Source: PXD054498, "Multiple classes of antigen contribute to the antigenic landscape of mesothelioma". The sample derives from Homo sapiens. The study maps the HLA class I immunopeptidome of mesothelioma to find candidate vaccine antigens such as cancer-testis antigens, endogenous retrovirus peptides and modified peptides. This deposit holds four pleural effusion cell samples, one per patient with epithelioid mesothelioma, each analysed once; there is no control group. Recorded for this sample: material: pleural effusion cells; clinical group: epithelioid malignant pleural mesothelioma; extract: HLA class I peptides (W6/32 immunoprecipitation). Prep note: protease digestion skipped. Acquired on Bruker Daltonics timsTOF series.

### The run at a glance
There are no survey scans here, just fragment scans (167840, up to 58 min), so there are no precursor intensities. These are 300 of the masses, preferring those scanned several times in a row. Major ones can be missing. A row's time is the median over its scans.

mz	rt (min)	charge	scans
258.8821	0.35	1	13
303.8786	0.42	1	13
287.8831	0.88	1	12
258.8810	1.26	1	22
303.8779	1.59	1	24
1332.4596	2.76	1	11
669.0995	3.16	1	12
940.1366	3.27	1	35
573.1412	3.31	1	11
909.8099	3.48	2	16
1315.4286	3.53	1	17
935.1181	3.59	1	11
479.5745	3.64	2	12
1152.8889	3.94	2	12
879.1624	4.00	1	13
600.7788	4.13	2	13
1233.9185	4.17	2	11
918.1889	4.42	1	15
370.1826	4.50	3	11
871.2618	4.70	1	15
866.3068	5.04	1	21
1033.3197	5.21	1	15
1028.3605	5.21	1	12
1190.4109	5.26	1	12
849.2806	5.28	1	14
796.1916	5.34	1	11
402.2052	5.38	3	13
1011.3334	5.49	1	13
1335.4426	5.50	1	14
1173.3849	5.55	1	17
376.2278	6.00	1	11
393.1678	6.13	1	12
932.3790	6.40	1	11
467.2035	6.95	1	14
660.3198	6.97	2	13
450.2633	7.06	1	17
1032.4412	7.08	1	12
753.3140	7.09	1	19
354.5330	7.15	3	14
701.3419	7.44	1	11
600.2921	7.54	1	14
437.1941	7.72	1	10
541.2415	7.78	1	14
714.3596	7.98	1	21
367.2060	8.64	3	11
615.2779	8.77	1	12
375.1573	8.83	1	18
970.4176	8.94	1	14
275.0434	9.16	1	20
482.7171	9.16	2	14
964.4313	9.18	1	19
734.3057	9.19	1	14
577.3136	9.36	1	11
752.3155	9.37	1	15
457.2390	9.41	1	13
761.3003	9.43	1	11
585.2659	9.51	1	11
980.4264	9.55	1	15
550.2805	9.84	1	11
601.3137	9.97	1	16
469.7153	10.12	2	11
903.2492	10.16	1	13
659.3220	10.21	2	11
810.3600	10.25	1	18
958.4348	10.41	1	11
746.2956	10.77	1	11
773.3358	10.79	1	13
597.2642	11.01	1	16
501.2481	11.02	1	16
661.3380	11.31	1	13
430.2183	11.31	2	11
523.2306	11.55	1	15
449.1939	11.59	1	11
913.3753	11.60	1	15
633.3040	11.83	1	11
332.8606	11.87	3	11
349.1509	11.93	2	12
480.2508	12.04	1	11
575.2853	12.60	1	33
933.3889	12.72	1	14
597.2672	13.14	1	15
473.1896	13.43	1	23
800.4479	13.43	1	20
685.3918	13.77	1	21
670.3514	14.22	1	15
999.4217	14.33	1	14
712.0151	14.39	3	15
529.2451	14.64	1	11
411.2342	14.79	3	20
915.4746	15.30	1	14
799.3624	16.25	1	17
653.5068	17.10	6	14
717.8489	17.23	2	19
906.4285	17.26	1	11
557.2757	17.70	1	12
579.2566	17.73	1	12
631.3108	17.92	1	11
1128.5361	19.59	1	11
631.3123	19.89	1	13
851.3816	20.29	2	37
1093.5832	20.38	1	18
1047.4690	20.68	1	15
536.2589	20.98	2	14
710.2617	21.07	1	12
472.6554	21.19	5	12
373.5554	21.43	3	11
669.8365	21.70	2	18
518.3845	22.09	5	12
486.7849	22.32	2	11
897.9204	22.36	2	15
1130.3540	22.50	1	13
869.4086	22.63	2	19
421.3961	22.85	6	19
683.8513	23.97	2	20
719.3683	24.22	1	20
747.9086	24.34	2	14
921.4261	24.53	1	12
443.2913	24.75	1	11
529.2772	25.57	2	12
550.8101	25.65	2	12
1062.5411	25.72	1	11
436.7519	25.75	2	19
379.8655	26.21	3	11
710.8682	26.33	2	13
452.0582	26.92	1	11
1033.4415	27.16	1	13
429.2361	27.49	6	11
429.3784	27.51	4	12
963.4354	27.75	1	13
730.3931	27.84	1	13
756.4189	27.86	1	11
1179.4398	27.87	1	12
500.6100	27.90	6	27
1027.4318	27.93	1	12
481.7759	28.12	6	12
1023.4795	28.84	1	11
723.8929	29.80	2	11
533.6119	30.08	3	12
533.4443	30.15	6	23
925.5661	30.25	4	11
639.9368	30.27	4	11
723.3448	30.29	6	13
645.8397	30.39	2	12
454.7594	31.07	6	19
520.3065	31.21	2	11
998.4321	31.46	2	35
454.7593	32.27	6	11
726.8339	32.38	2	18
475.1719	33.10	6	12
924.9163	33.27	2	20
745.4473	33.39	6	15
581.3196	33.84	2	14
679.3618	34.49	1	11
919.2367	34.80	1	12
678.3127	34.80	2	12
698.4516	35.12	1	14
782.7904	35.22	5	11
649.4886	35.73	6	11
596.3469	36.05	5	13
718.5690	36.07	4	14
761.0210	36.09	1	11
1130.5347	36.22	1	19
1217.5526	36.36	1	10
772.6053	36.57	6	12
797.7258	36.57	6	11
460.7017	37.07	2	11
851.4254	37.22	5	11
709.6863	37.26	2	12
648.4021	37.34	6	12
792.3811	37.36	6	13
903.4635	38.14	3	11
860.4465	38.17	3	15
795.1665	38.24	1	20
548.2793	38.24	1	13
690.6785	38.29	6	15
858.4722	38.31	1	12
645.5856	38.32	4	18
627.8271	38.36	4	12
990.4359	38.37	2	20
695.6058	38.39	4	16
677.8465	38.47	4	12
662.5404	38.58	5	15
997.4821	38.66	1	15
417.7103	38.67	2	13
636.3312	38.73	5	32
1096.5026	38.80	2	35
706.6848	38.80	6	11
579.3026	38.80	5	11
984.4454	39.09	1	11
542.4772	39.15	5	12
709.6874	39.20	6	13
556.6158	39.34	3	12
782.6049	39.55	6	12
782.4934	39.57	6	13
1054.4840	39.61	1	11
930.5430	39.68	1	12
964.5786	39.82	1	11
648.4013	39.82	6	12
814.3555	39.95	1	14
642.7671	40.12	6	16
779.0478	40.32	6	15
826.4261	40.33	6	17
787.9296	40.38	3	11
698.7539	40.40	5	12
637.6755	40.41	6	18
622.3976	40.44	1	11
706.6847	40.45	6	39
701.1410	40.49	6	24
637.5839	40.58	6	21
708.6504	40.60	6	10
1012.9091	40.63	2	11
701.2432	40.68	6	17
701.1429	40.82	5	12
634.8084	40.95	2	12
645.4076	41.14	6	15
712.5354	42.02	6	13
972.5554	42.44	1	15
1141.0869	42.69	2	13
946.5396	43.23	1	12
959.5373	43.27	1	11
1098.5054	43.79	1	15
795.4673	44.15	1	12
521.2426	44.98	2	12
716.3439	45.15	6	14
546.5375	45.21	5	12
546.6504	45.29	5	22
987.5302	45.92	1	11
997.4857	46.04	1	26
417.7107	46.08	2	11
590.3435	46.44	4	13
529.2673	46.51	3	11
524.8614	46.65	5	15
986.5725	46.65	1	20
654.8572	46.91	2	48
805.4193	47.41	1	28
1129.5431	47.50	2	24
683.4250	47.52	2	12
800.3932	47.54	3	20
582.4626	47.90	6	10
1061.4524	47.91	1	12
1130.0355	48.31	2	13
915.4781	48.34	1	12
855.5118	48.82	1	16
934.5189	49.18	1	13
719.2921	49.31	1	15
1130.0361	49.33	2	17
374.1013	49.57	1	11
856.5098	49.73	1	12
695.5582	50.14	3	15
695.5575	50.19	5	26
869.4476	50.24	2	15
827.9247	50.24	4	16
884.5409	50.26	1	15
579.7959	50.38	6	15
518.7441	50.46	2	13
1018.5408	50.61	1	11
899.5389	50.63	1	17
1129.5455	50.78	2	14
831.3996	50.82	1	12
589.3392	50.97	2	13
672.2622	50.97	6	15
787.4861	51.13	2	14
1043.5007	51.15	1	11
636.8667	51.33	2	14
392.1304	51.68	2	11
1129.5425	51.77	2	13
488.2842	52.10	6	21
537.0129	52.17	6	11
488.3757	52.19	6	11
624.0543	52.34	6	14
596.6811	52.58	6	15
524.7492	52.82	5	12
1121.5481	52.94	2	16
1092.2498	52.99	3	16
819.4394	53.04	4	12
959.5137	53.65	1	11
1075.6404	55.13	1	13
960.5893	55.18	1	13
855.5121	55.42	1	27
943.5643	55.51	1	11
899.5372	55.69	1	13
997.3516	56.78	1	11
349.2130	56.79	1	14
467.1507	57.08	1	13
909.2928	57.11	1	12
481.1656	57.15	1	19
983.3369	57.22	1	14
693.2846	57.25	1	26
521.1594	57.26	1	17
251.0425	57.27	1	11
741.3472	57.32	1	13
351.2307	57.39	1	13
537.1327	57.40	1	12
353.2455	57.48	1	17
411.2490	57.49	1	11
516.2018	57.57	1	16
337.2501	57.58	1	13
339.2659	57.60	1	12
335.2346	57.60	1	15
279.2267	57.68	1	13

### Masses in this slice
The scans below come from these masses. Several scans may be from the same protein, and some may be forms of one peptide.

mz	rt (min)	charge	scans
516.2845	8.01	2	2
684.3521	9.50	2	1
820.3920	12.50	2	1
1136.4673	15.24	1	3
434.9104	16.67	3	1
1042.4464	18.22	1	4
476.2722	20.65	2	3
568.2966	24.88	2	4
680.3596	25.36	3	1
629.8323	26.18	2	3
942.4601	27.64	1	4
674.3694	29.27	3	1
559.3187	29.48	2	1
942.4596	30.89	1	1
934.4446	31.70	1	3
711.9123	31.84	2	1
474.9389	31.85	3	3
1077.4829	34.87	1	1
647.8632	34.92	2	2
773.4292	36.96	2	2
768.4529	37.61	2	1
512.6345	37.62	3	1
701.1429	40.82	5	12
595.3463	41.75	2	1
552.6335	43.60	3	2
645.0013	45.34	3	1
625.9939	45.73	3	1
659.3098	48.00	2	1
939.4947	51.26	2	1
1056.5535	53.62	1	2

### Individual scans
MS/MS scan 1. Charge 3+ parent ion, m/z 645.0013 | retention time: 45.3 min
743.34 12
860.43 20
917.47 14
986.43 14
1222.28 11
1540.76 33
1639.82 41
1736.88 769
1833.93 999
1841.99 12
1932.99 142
Labelled peaks:
743.34 → y6
860.43 → y14-17^2
917.47 → y15^2
986.43 → y8
1540.76 → y12
1639.82 → y13
1736.88 → y14
1833.93 → y15
1932.99 → precursor
Peptide call: VPPVVRWLNEQRYYGG 90%

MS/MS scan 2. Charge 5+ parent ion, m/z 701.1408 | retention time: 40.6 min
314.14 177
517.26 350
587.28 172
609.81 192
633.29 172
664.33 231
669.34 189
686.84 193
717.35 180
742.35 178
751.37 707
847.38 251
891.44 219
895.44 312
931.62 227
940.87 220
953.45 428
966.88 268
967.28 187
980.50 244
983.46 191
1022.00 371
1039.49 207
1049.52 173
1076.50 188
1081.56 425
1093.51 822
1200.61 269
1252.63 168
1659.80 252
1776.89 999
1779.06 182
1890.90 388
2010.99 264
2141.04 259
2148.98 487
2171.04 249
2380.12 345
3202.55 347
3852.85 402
Labelled peaks: none made
Peptide call: unknown

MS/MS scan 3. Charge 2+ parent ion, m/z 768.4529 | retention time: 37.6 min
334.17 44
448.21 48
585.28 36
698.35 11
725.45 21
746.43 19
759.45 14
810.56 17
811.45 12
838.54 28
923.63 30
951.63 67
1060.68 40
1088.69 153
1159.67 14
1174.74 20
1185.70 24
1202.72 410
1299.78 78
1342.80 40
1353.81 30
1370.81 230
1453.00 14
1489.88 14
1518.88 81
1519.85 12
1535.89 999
Labelled peaks:
334.17 → y3
448.21 → y4
585.28 → y5
698.35 → y6
725.45 → b6
759.45 → precursor-18^2
838.54 → b7
923.63 → a8
951.63 → b8
1060.68 → a9
1088.69 → b9
1174.74 → a10
1185.70 → b10-17
1202.72 → b10
1299.78 → b11
1342.80 → a12
1370.81 → b12
1535.89 → precursor
Peptide call: LKVRVELLHNPAF 99%

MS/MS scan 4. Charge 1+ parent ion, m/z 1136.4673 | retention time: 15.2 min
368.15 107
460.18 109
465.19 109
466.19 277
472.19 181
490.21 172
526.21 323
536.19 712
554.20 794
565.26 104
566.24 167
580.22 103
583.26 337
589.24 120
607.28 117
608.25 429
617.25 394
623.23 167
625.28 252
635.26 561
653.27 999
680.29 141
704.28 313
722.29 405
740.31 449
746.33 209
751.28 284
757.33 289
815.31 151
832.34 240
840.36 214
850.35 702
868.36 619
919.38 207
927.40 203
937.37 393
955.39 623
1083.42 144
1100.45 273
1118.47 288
Labelled peaks:
465.19 → SDYV internal
466.19 → y4-18
526.21 → a5
536.19 → b5-18
554.20 → b5
565.26 → y5-18
566.24 → y5-17
583.26 → y5
625.28 → a6
635.26 → b6-18
653.27 → b6
722.29 → b7-18
740.31 → b7
746.33 → y6
840.36 → a8
850.35 → b8-18
868.36 → b8
927.40 → a9
937.37 → b9-18
955.39 → b9
Peptide call: STSDYVSQSY 99%

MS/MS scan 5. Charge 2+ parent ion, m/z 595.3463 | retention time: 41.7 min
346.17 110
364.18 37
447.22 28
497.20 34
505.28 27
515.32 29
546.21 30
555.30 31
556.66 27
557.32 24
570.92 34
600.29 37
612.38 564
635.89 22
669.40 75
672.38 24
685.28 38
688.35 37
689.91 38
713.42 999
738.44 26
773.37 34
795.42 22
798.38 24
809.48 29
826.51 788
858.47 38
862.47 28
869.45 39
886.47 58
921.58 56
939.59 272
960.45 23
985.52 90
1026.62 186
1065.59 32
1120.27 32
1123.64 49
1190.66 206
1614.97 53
Labelled peaks:
346.17 → b3-18
364.18 → b3
515.32 → y4
612.38 → y5
713.42 → y6
809.48 → y7-17
826.51 → y7
921.58 → y8-18
939.59 → y8
1026.62 → y9
Peptide call: YSIITPNILR 99%

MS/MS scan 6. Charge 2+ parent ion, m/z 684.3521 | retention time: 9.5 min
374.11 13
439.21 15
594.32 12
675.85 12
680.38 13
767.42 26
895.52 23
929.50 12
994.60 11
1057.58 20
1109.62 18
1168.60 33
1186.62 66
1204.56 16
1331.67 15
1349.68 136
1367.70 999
Labelled peaks:
374.11 → b3
439.21 → y3
675.85 → precursor-17^2
680.38 → y5
767.42 → y6
895.52 → y7
929.50 → b8
994.60 → y8
1057.58 → b9
1109.62 → y9
1168.60 → b10-18
1186.62 → b10
1367.70 → precursor
Peptide call: EEDVKSLKKEY 99%

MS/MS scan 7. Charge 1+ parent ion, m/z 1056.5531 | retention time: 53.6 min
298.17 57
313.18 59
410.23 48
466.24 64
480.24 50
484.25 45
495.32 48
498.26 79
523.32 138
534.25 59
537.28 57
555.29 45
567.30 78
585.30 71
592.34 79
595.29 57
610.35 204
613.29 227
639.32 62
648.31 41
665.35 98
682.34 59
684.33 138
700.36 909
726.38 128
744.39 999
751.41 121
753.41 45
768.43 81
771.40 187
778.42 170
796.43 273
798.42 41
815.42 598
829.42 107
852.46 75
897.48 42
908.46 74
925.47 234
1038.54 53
Labelled peaks:
298.17 → PLS internal
313.18 → b3
410.23 → b4
484.25 → PLSW internal
495.32 → a5
523.32 → b5
534.25 → y4
592.34 → b6-18
610.35 → b6
613.29 → PLSWE internal
726.38 → y6-18
744.39 → y6
768.43 → a7
778.42 → b7-18
796.43 → b7
815.42 → y7
897.48 → a8
908.46 → b8-17
925.47 → b8
Peptide call: IQAPLSWEL 90%

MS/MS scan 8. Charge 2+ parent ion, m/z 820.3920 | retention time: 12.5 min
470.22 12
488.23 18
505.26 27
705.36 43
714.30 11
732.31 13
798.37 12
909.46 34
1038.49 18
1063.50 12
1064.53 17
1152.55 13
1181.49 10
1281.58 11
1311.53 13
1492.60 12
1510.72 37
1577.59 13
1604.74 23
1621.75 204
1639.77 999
Labelled peaks:
470.22 → b4-18
488.23 → b4
505.26 → y5
705.36 → y7
714.30 → b6-17
909.46 → y9
1038.49 → y10
1152.55 → y11
1281.58 → y12
1510.72 → y14
1639.77 → precursor
Peptide call: ETKENEGFTVTAEGK 90%

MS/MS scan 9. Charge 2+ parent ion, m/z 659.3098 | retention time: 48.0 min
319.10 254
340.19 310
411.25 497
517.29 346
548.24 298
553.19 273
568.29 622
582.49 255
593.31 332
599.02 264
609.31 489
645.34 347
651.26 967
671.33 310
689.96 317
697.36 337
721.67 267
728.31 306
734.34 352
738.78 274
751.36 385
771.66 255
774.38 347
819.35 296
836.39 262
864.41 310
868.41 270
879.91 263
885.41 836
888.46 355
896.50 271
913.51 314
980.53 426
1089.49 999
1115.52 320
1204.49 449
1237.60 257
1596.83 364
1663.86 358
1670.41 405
Labelled peaks:
568.29 → b5
651.26 → y5
1089.49 → y9
Peptide call: DIPELVNM(+15.99)GQW 90%

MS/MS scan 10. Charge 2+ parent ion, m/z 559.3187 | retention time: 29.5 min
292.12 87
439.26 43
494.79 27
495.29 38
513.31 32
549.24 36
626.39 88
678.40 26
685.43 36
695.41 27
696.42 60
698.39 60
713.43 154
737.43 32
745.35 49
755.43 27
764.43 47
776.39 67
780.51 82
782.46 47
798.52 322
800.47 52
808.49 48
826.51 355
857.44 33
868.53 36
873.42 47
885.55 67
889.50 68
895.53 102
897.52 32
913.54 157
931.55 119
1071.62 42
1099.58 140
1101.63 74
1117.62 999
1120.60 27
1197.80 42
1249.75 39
Labelled peaks:
292.12 → y2
494.79 → y8^2
495.29 → b4-18
513.31 → b4
626.39 → b5
685.43 → a6
695.41 → b6-18
713.43 → b6
798.52 → a7
808.49 → b7-18
826.51 → b7
885.55 → a8
889.50 → y7
895.53 → b8-18
913.54 → b8
1117.62 → precursor
Peptide call: EVRKLSISW 99%

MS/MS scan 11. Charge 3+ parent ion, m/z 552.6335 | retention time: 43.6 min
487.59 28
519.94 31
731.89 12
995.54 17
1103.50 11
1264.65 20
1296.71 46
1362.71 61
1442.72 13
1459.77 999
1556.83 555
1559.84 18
Compared with scan 1, this peptide measures about 277.10 Da lighter. Moved by the same mass: that scan's y13 to 1362.71 (y10 here), y14 to 1459.77 (y11 here), y15 to 1556.83 (y12 here).
Labelled peaks:
1362.71 → y10
1442.72 → y11-17
1459.77 → y11
1556.83 → y12
Peptide call: VPPVVRWLNEQRY 90%

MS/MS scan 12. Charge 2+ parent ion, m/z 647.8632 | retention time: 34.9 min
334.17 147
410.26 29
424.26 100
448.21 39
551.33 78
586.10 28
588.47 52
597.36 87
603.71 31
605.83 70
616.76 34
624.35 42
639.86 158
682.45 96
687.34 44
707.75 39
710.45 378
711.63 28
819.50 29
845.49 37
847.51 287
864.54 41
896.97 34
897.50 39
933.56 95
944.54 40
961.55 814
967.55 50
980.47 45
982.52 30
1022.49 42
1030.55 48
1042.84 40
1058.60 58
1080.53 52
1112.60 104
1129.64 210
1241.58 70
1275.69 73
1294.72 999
Against scan 3, the neutral mass is about 241.18 Da lighter. Recurring here: that scan's y3 and y4. Moved by the same mass: scan 3's b7 to 597.36 (b5 here), b8 to 710.45 (b6 here), b9 to 847.51 (b7 here), b10 to 961.55 (b8 here), b11 to 1058.60 (b9 here).
Labelled peaks:
334.17 → y3
424.26 → b7^2
448.21 → y4
597.36 → b5
682.45 → a6
710.45 → b6
847.51 → b7
933.56 → a8
944.54 → b8-17
961.55 → b8
1058.60 → b9
1112.60 → b10-17
1129.64 → b10
1294.72 → precursor
Peptide call: VRVELLHNPAF 99%

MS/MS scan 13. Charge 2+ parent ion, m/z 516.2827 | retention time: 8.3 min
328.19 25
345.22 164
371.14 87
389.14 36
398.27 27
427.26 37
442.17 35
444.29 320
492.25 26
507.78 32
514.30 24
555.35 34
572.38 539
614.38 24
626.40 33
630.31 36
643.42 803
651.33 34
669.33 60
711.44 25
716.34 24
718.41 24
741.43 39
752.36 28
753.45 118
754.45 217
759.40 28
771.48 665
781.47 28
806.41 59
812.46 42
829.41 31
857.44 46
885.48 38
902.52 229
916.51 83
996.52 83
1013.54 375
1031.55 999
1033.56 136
Labelled peaks:
328.19 → y3-17
345.22 → y3
371.14 → b3-18
389.14 → b3
398.27 → KVAV internal
427.26 → y4-17
442.17 → b4-18
444.29 → y4
507.78 → precursor-17^2
555.35 → y5-17
572.38 → y5
626.40 → y6-17
643.42 → y6
669.33 → b6-18
754.45 → y7-17
771.48 → y7
857.44 → b8
885.48 → y8-17
902.52 → y8
1031.55 → precursor
Peptide call: EMQAKVAVR 99%

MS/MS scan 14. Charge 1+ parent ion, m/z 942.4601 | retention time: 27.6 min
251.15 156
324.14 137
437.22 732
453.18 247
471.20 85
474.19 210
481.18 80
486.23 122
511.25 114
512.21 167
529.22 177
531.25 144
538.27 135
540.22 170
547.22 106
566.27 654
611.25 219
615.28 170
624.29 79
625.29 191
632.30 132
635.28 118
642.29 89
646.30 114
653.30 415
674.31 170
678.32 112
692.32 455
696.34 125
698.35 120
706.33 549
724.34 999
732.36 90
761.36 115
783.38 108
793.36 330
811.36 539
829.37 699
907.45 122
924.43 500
Labelled peaks:
251.15 → b2
324.14 → HW internal
437.22 → b3
453.18 → HWE internal
474.19 → WESA internal
538.27 → a4
566.27 → b4
625.29 → a5
653.30 → b5
674.31 → y6-18
692.32 → y6
696.34 → a6
706.33 → b6-18
724.34 → b6
783.38 → a7
793.36 → b7-18
811.36 → b7
829.37 → y7
Peptide call: IHWESASL 99%

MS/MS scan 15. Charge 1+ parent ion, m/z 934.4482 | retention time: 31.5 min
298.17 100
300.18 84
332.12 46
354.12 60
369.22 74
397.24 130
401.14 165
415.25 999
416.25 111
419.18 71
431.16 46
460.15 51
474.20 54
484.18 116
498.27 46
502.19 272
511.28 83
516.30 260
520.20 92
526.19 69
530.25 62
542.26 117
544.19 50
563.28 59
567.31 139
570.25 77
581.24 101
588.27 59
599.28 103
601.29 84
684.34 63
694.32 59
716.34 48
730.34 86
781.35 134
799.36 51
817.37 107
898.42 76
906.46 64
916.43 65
Labelled peaks:
298.17 → PLS internal
332.12 → b3
397.24 → y4-18
401.14 → b4-18
415.25 → y4
416.25 → y4 13C
502.19 → b5-18
516.30 → y5
520.20 → b5
730.34 → b7
799.36 → b8-18
817.37 → b8
916.43 → precursor-18
Peptide call: AEMSTPLSV 99%

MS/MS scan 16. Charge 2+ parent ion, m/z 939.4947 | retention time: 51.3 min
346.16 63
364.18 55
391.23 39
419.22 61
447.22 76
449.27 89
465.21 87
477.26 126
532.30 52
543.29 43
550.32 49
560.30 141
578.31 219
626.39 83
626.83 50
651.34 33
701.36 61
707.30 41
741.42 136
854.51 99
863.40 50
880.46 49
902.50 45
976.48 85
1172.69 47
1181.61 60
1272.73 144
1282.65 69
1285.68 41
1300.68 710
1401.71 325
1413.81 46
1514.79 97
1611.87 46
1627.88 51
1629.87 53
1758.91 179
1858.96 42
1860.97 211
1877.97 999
Relative to scan 5, this peptide measures about 688.30 Da heavier. Shared peaks include that scan's b3. Shifted by that mass: that scan's y5 to 1300.68 (y11 here), y6 to 1401.71 (y12 here), y7 to 1514.79 (y13 here), y8 to 1627.88 (y14 here).
Labelled peaks:
364.18 → b3
449.27 → a4
477.26 → b4
550.32 → a5
560.30 → b5-18
578.31 → b5
701.36 → y12^2
707.30 → y6
863.40 → y7
902.50 → b8
976.48 → y8
1282.65 → y11-18
1300.68 → y11
1401.71 → y12
1413.81 → b12
1514.79 → y13
1611.87 → b14-18
1627.88 → y14
1629.87 → b14
1758.91 → b15
1877.97 → precursor
Peptide call: YSIITPNILRLESEET 99%

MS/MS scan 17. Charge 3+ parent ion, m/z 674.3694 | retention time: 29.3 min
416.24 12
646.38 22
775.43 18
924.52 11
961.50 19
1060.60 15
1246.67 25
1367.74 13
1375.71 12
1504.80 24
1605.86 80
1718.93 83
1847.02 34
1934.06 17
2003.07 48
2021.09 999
Labelled peaks:
416.24 → b4
646.38 → y6
775.43 → y7
961.50 → y8
1060.60 → b9
1246.67 → b10
1367.74 → y11
1375.71 → b11
1504.80 → y12
1605.86 → y13
1718.93 → y14
1934.06 → y16
2021.09 → precursor
Peptide call: SSKITHRIHWESASLLR 99%

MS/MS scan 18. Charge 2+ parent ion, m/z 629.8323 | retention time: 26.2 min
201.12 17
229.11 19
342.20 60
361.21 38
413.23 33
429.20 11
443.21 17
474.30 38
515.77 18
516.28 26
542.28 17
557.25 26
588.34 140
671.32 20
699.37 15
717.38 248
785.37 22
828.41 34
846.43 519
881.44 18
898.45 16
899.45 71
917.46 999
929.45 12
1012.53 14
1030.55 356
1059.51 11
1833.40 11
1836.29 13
Labelled peaks:
229.11 → b2
342.20 → b3
361.21 → y3
413.23 → b4
443.21 → IAEE internal
474.30 → y4
515.77 → y9^2
542.28 → b5
588.34 → y5
671.32 → b6
699.37 → y6-18
717.38 → y6
785.37 → b7
828.41 → y7-18
846.43 → y7
898.45 → b8
899.45 → y8-18
917.46 → y8
1012.53 → y9-18
1030.55 → y9
Peptide call: DIIAEENIVSR 99%

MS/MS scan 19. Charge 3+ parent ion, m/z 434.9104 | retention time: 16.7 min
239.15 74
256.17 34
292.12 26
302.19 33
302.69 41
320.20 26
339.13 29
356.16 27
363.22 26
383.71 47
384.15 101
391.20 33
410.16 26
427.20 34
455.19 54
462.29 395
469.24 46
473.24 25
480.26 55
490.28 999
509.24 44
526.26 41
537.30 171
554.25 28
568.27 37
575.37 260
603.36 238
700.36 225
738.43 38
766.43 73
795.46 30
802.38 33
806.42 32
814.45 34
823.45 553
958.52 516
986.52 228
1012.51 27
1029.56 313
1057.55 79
Labelled peaks:
239.15 → b2-17
256.17 → b2
292.12 → GYA internal
302.19 → b5^2
383.71 → b6^2
384.15 → YGY internal
455.19 → YGYA internal
462.29 → a4
480.26 → y4
490.28 → b4
537.30 → y5
568.27 → PHIYG internal
575.37 → a5
603.36 → b5
700.36 → y6
738.43 → a6
766.43 → b6
795.46 → a7
806.42 → b7-17
823.45 → b7
958.52 → a8
986.52 → b8
1029.56 → a9
1057.55 → b9
Peptide call: VRPHIYGYAVK 99%

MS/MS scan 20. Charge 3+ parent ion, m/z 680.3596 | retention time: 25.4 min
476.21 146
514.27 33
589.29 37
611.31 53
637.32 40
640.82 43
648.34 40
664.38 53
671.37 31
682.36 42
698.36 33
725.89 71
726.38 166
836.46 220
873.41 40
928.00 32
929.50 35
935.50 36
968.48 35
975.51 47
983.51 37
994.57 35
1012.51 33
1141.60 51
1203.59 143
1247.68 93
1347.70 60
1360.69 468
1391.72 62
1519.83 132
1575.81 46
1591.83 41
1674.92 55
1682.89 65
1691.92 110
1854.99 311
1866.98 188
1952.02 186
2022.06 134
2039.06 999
Labelled peaks:
476.21 → b4
514.27 → HFTK internal
589.29 → b5
611.31 → y5
648.34 → y11-18^2
664.38 → PKYFK internal
698.36 → a6
725.89 → y12^2
726.38 → b6
836.46 → y7
873.41 → b7
928.00 → y15^2
1203.59 → b10
1591.83 → b13
1674.92 → y14-17
1691.92 → y14
1854.99 → y15
1866.98 → b15
1952.02 → y16
2039.06 → precursor
Peptide call: SPYQIHFTKTPKYFKPG 99%

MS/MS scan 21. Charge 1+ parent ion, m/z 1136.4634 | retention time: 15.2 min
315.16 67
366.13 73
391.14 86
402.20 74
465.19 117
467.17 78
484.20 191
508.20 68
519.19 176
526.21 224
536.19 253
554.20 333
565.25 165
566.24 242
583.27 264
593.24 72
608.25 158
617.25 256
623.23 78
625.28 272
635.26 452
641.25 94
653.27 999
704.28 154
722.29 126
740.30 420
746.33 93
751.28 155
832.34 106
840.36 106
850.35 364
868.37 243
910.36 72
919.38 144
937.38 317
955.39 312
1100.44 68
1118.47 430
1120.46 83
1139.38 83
The same precursor as scan 4 and at about the same time. The peaks in common include that scan's b5, b6, b7, b8, b9, y5 and y6.
Labelled peaks:
315.16 → VSQ internal
366.13 → SDY internal
391.14 → b4
402.20 → VSQS internal
465.19 → SDYV internal
467.17 → TSDY internal
484.20 → y4
526.21 → a5
536.19 → b5-18
554.20 → b5
565.25 → y5-18
566.24 → y5-17
583.27 → y5
625.28 → a6
635.26 → b6-18
653.27 → b6
722.29 → b7-18
740.30 → b7
746.33 → y6
840.36 → a8
850.35 → b8-18
868.37 → b8
937.38 → b9-18
955.39 → b9
Peptide call: STSDYVSQSY 99%

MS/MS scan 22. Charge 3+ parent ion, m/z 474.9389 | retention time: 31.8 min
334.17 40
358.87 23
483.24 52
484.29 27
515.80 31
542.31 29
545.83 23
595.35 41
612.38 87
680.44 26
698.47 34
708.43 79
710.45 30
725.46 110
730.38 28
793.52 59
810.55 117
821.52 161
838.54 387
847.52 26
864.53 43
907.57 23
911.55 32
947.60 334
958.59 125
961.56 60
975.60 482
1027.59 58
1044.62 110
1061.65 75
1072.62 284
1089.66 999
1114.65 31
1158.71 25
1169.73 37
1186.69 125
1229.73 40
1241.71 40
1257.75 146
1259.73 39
Compared with scan 3, this peptide measures about 113.10 Da lighter. Recurring here: scan 3's y3. Moved by the same mass: that scan's b8 to 838.54 (b7 here), b9 to 975.60 (b8 here), b11 to 1186.69 (b10 here).
Labelled peaks:
334.17 → y3
484.29 → VRVE internal
595.35 → b5-17
612.38 → b5
708.43 → b6-17
725.46 → b6
810.55 → a7
821.52 → b7-17
838.54 → b7
947.60 → a8
958.59 → b8-17
975.60 → b8
1061.65 → a9
1072.62 → b9-17
1089.66 → b9
1158.71 → a10
1186.69 → b10
1229.73 → a11
1257.75 → b11
Peptide call: KVRVELLHNPAF 98%

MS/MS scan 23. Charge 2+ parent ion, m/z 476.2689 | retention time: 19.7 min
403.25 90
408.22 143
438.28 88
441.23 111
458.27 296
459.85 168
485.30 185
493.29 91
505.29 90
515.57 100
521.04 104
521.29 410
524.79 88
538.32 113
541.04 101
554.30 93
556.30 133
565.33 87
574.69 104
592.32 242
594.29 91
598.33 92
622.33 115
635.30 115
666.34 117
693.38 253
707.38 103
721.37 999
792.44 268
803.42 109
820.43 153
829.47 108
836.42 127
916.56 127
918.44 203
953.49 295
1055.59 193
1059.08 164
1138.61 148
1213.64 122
Labelled peaks:
521.29 → b4
592.32 → b5
693.38 → a6
721.37 → b6
792.44 → a7
820.43 → b7
Peptide call: NRHLAEVL 95%

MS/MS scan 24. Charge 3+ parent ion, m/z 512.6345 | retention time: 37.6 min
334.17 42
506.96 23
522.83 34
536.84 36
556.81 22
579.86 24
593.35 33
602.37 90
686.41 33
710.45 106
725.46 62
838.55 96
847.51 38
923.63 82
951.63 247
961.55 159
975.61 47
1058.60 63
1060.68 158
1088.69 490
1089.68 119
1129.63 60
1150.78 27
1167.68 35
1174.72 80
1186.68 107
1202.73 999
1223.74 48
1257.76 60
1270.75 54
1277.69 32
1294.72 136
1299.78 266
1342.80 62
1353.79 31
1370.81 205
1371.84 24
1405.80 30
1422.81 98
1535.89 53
Same neutral mass as scan 3, at another charge and at about the same time. Shared peaks include that scan's b6, b7, b8, b9, b10, b11, b12 and y3.
Labelled peaks:
334.17 → y3
506.96 → precursor-17^3
593.35 → b10-17^2
725.46 → b6
838.55 → b7
923.63 → a8
951.63 → b8
1060.68 → a9
1088.69 → b9
1089.68 → b9 13C
1174.72 → a10
1202.73 → b10
1277.69 → y11-17
1294.72 → y11
1299.78 → b11
1353.79 → b12-17
1370.81 → b12
1405.80 → y12-17
1422.81 → y12
1535.89 → precursor
Peptide call: LKVRVELLHNPAF 99%

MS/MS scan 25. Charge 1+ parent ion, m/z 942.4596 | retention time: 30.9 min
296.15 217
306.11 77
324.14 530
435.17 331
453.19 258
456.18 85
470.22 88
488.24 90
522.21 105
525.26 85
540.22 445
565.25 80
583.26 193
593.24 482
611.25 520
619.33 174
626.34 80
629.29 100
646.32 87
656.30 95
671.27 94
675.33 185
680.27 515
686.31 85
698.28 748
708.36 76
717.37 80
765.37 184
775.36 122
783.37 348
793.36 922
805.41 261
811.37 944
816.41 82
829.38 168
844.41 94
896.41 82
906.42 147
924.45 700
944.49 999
Labelled peaks:
296.15 → a2
324.14 → b2
453.19 → b3
522.21 → b4-18
540.22 → b4
583.26 → a5
593.24 → b5-18
611.25 → b5
619.33 → y6
680.27 → b6-18
698.28 → b6
783.37 → a7
793.36 → b7-18
805.41 → y7
811.37 → b7
924.45 → precursor-18
Peptide call: HWESASLL 99%

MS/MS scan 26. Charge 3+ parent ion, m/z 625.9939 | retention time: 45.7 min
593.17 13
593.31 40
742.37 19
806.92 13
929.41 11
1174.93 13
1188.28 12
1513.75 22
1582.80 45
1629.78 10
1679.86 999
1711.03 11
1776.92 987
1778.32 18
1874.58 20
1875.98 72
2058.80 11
Compared with scan 1, the neutral mass is about 57.02 Da lighter. Shifted by that mass: scan 1's y8 to 929.41 (y7 here), y13 to 1582.80 (y12 here), y14 to 1679.86 (y13 here), y15 to 1776.92 (y14 here).
Labelled peaks:
742.37 → y11^2
929.41 → y7
1582.80 → y12
1679.86 → y13
1776.92 → y14
1875.98 → precursor
Peptide call: VPPVVRWLNEQRYYG 90%

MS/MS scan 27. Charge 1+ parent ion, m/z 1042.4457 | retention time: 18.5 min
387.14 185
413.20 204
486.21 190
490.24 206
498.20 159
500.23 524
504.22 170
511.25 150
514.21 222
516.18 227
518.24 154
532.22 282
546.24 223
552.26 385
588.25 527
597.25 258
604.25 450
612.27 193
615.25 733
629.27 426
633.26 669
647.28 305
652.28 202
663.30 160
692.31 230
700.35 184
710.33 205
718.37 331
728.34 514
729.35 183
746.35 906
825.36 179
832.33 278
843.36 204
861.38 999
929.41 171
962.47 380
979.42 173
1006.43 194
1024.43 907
Labelled peaks:
504.22 → a5
511.25 → y4
514.21 → b5-18
532.22 → b5
615.25 → b6-18
633.26 → b6
718.37 → a7
728.34 → b7-18
729.35 → b7-18 13C
746.35 → b7
843.36 → b8-18
861.38 → b8
1024.43 → precursor-18
Peptide call: VESSETLDY 99%

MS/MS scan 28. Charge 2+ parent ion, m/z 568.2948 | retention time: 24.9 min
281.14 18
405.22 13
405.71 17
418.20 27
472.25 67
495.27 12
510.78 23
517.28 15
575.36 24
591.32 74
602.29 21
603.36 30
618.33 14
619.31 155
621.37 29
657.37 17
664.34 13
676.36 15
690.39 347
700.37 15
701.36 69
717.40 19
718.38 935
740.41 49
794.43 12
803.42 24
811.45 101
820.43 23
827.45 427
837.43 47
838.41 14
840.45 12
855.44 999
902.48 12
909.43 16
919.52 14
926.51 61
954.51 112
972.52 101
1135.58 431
Labelled peaks:
281.14 → y2
418.20 → y3
472.25 → b4
510.78 → y8^2
517.28 → y4
591.32 → a5
602.29 → b5-17
619.31 → b5
664.34 → y5
690.39 → a6
700.37 → b6-18
701.36 → b6-17
718.38 → b6
803.42 → y6-17
820.43 → y6
827.45 → a7
837.43 → b7-18
838.41 → b7-17
855.44 → b7
902.48 → y7-17
919.52 → y7
926.51 → a8
954.51 → b8
1135.58 → precursor
Peptide call: DTVRFVHVY 99%

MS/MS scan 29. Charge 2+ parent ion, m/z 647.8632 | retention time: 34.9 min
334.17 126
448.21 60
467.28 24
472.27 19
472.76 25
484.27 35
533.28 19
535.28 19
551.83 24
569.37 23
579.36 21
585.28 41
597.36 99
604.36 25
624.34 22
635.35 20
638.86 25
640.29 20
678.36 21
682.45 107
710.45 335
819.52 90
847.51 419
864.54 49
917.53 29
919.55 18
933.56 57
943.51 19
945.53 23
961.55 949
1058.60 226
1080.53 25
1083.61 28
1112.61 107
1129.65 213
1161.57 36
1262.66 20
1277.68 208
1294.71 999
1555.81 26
Same precursor as scan 12 and at about the same time. Shared peaks include that scan's b5, b6, b7, b8, b9, b10, y3 and y4.
Labelled peaks:
334.17 → y3
448.21 → y4
472.27 → b8-18^2
472.76 → b8-17^2
569.37 → a5
579.36 → b5-18
585.28 → y5
597.36 → b5
638.86 → precursor-18^2
682.45 → a6
710.45 → b6
819.52 → a7
847.51 → b7
933.56 → a8
961.55 → b8
1058.60 → b9
1112.61 → b10-17
1129.65 → b10
1294.71 → precursor
Peptide call: VRVELLHNPAF 99%

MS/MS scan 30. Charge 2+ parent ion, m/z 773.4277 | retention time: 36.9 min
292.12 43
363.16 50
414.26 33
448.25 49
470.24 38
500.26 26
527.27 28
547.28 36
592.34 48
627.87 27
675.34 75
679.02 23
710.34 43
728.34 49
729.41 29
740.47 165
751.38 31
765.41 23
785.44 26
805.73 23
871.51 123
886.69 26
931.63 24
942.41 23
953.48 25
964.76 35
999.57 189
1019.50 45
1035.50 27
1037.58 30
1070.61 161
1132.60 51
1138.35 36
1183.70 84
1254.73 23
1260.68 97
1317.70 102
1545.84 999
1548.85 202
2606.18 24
Labelled peaks:
292.12 → b3
363.16 → b4
414.26 → y4
547.28 → b6
592.34 → y11^2
627.87 → y12^2
675.34 → b7
729.41 → y14-17^2
740.47 → y7
871.51 → y8
999.57 → y9
1019.50 → b10
1070.61 → y10
1132.60 → b11
1183.70 → y11
1254.73 → y12
1260.68 → b12
1317.70 → b13
1545.84 → precursor
Peptide call: AGYALAQMGRLKGPL 99%

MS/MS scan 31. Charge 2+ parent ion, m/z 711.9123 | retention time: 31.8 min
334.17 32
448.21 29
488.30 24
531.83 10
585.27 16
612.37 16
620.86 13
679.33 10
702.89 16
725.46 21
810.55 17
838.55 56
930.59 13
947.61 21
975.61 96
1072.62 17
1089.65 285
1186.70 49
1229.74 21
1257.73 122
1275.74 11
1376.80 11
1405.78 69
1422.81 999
Same neutral mass as scan 22, in a different charge state and at about the same time. Shared peaks include that scan's b5, b6, b7, b8, b9, b10, b11 and y3.
Labelled peaks:
334.17 → y3
448.21 → y4
488.30 → b8^2
585.27 → y5
612.37 → b5
620.86 → b11-17^2
702.89 → precursor-18^2
725.46 → b6
810.55 → a7
838.55 → b7
947.61 → a8
975.61 → b8
1072.62 → b9-17
1089.65 → b9
1186.70 → b10
1229.74 → a11
1257.73 → b11
1422.81 → precursor
Peptide call: KVRVELLHNPAF 99%

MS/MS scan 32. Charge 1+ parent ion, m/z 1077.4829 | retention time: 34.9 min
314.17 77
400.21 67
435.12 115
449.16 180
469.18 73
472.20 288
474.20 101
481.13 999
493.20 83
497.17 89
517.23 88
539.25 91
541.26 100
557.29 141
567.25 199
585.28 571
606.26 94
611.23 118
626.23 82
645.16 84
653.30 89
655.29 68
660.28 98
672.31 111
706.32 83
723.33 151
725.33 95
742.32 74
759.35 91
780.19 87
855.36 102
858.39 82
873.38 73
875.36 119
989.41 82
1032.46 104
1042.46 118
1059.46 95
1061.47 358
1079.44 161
Labelled peaks:
472.20 → b4
493.20 → y4
557.29 → a5
567.25 → b5-18
585.28 → b5
606.26 → y5
655.29 → b6-17
672.31 → b6
742.32 → b7-17
759.35 → b7
855.36 → b8-18
873.38 → b8
1059.46 → precursor-18
Peptide call: EDINISSNW 99%

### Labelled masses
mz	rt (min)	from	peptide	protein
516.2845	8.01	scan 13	EMQAKVAVR	LPXN
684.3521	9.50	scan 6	EEDVKSLKKEY	RIPK1
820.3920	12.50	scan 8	ETKENEGFTVTAEGK	C3
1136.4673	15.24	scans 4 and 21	STSDYVSQSY	USP47
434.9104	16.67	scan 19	VRPHIYGYAVK	TMT1A
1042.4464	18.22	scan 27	VESSETLDY	USP47
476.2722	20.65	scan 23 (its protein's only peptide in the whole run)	NRHLAEVL	RNF20 (rests on one peptide)
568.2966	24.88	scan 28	DTVRFVHVY	DNAJC16
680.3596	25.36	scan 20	SPYQIHFTKTPKYFKPG	C3
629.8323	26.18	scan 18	DIIAEENIVSR	C3
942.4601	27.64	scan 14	IHWESASL	C3
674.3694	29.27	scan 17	SSKITHRIHWESASLLR	C3
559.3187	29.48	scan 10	EVRKLSISW	DNAJC16
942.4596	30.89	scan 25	HWESASLL	C3
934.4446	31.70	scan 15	AEMSTPLSV	RIPK1
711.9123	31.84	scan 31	KVRVELLHNPAF	C3
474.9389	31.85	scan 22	KVRVELLHNPAF	C3
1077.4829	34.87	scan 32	EDINISSNW	USP47
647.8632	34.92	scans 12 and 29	VRVELLHNPAF	C3
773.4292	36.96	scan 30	AGYALAQMGRLKGPL	C3
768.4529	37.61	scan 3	LKVRVELLHNPAF	C3
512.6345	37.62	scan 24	LKVRVELLHNPAF	C3
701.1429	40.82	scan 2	unassigned	-
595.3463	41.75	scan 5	YSIITPNILR	C3
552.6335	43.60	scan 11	VPPVVRWLNEQRY	C3
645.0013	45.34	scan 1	VPPVVRWLNEQRYYGG	C3
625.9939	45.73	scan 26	VPPVVRWLNEQRYYG	C3
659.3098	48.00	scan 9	DIPELVNM(+15.99)GQW	C3
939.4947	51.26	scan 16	YSIITPNILRLESEET	C3
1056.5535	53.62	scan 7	IQAPLSWEL	TMT1A

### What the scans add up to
- Scans 1, 3, 5, 8, 9, 11, 12, 14, 16, 17, 18, 20, 22, 24, 25, 26, 29, 30 and 31: 16 peptides of Complement C3 (C3, P01024). These scans cover residues 26-41, 194-204, 351-367, 754-764, 860-872, 1192-1206, 1249-1264, 1304-1320 and 1323-1337 of its 1663 residues.
- Scans 4, 21, 27 and 32: 3 peptides of Ubiquitin carboxyl-terminal hydrolase 47 (USP47, Q96K76). These scans cover residues 165-174, 794-802 and 1198-1206 of its 1375 residues.
- Scans 6 and 15: 2 peptides of Receptor-interacting serine/threonine-protein kinase 1 (RIPK1, Q13546). These scans cover residues 106-114 and 298-308 of its 671 residues.
- Scans 7 and 19: 2 peptides of Thiol S-methyltransferase TMT1A (TMT1A, Q9H8H3). These scans cover residues 225-244 of its 244 residues.
- Scans 10 and 28: 2 peptides of DnaJ homolog subfamily C member 16 (DNAJC16, Q9Y2G8). These scans cover residues 2-10 and 415-423 of its 782 residues.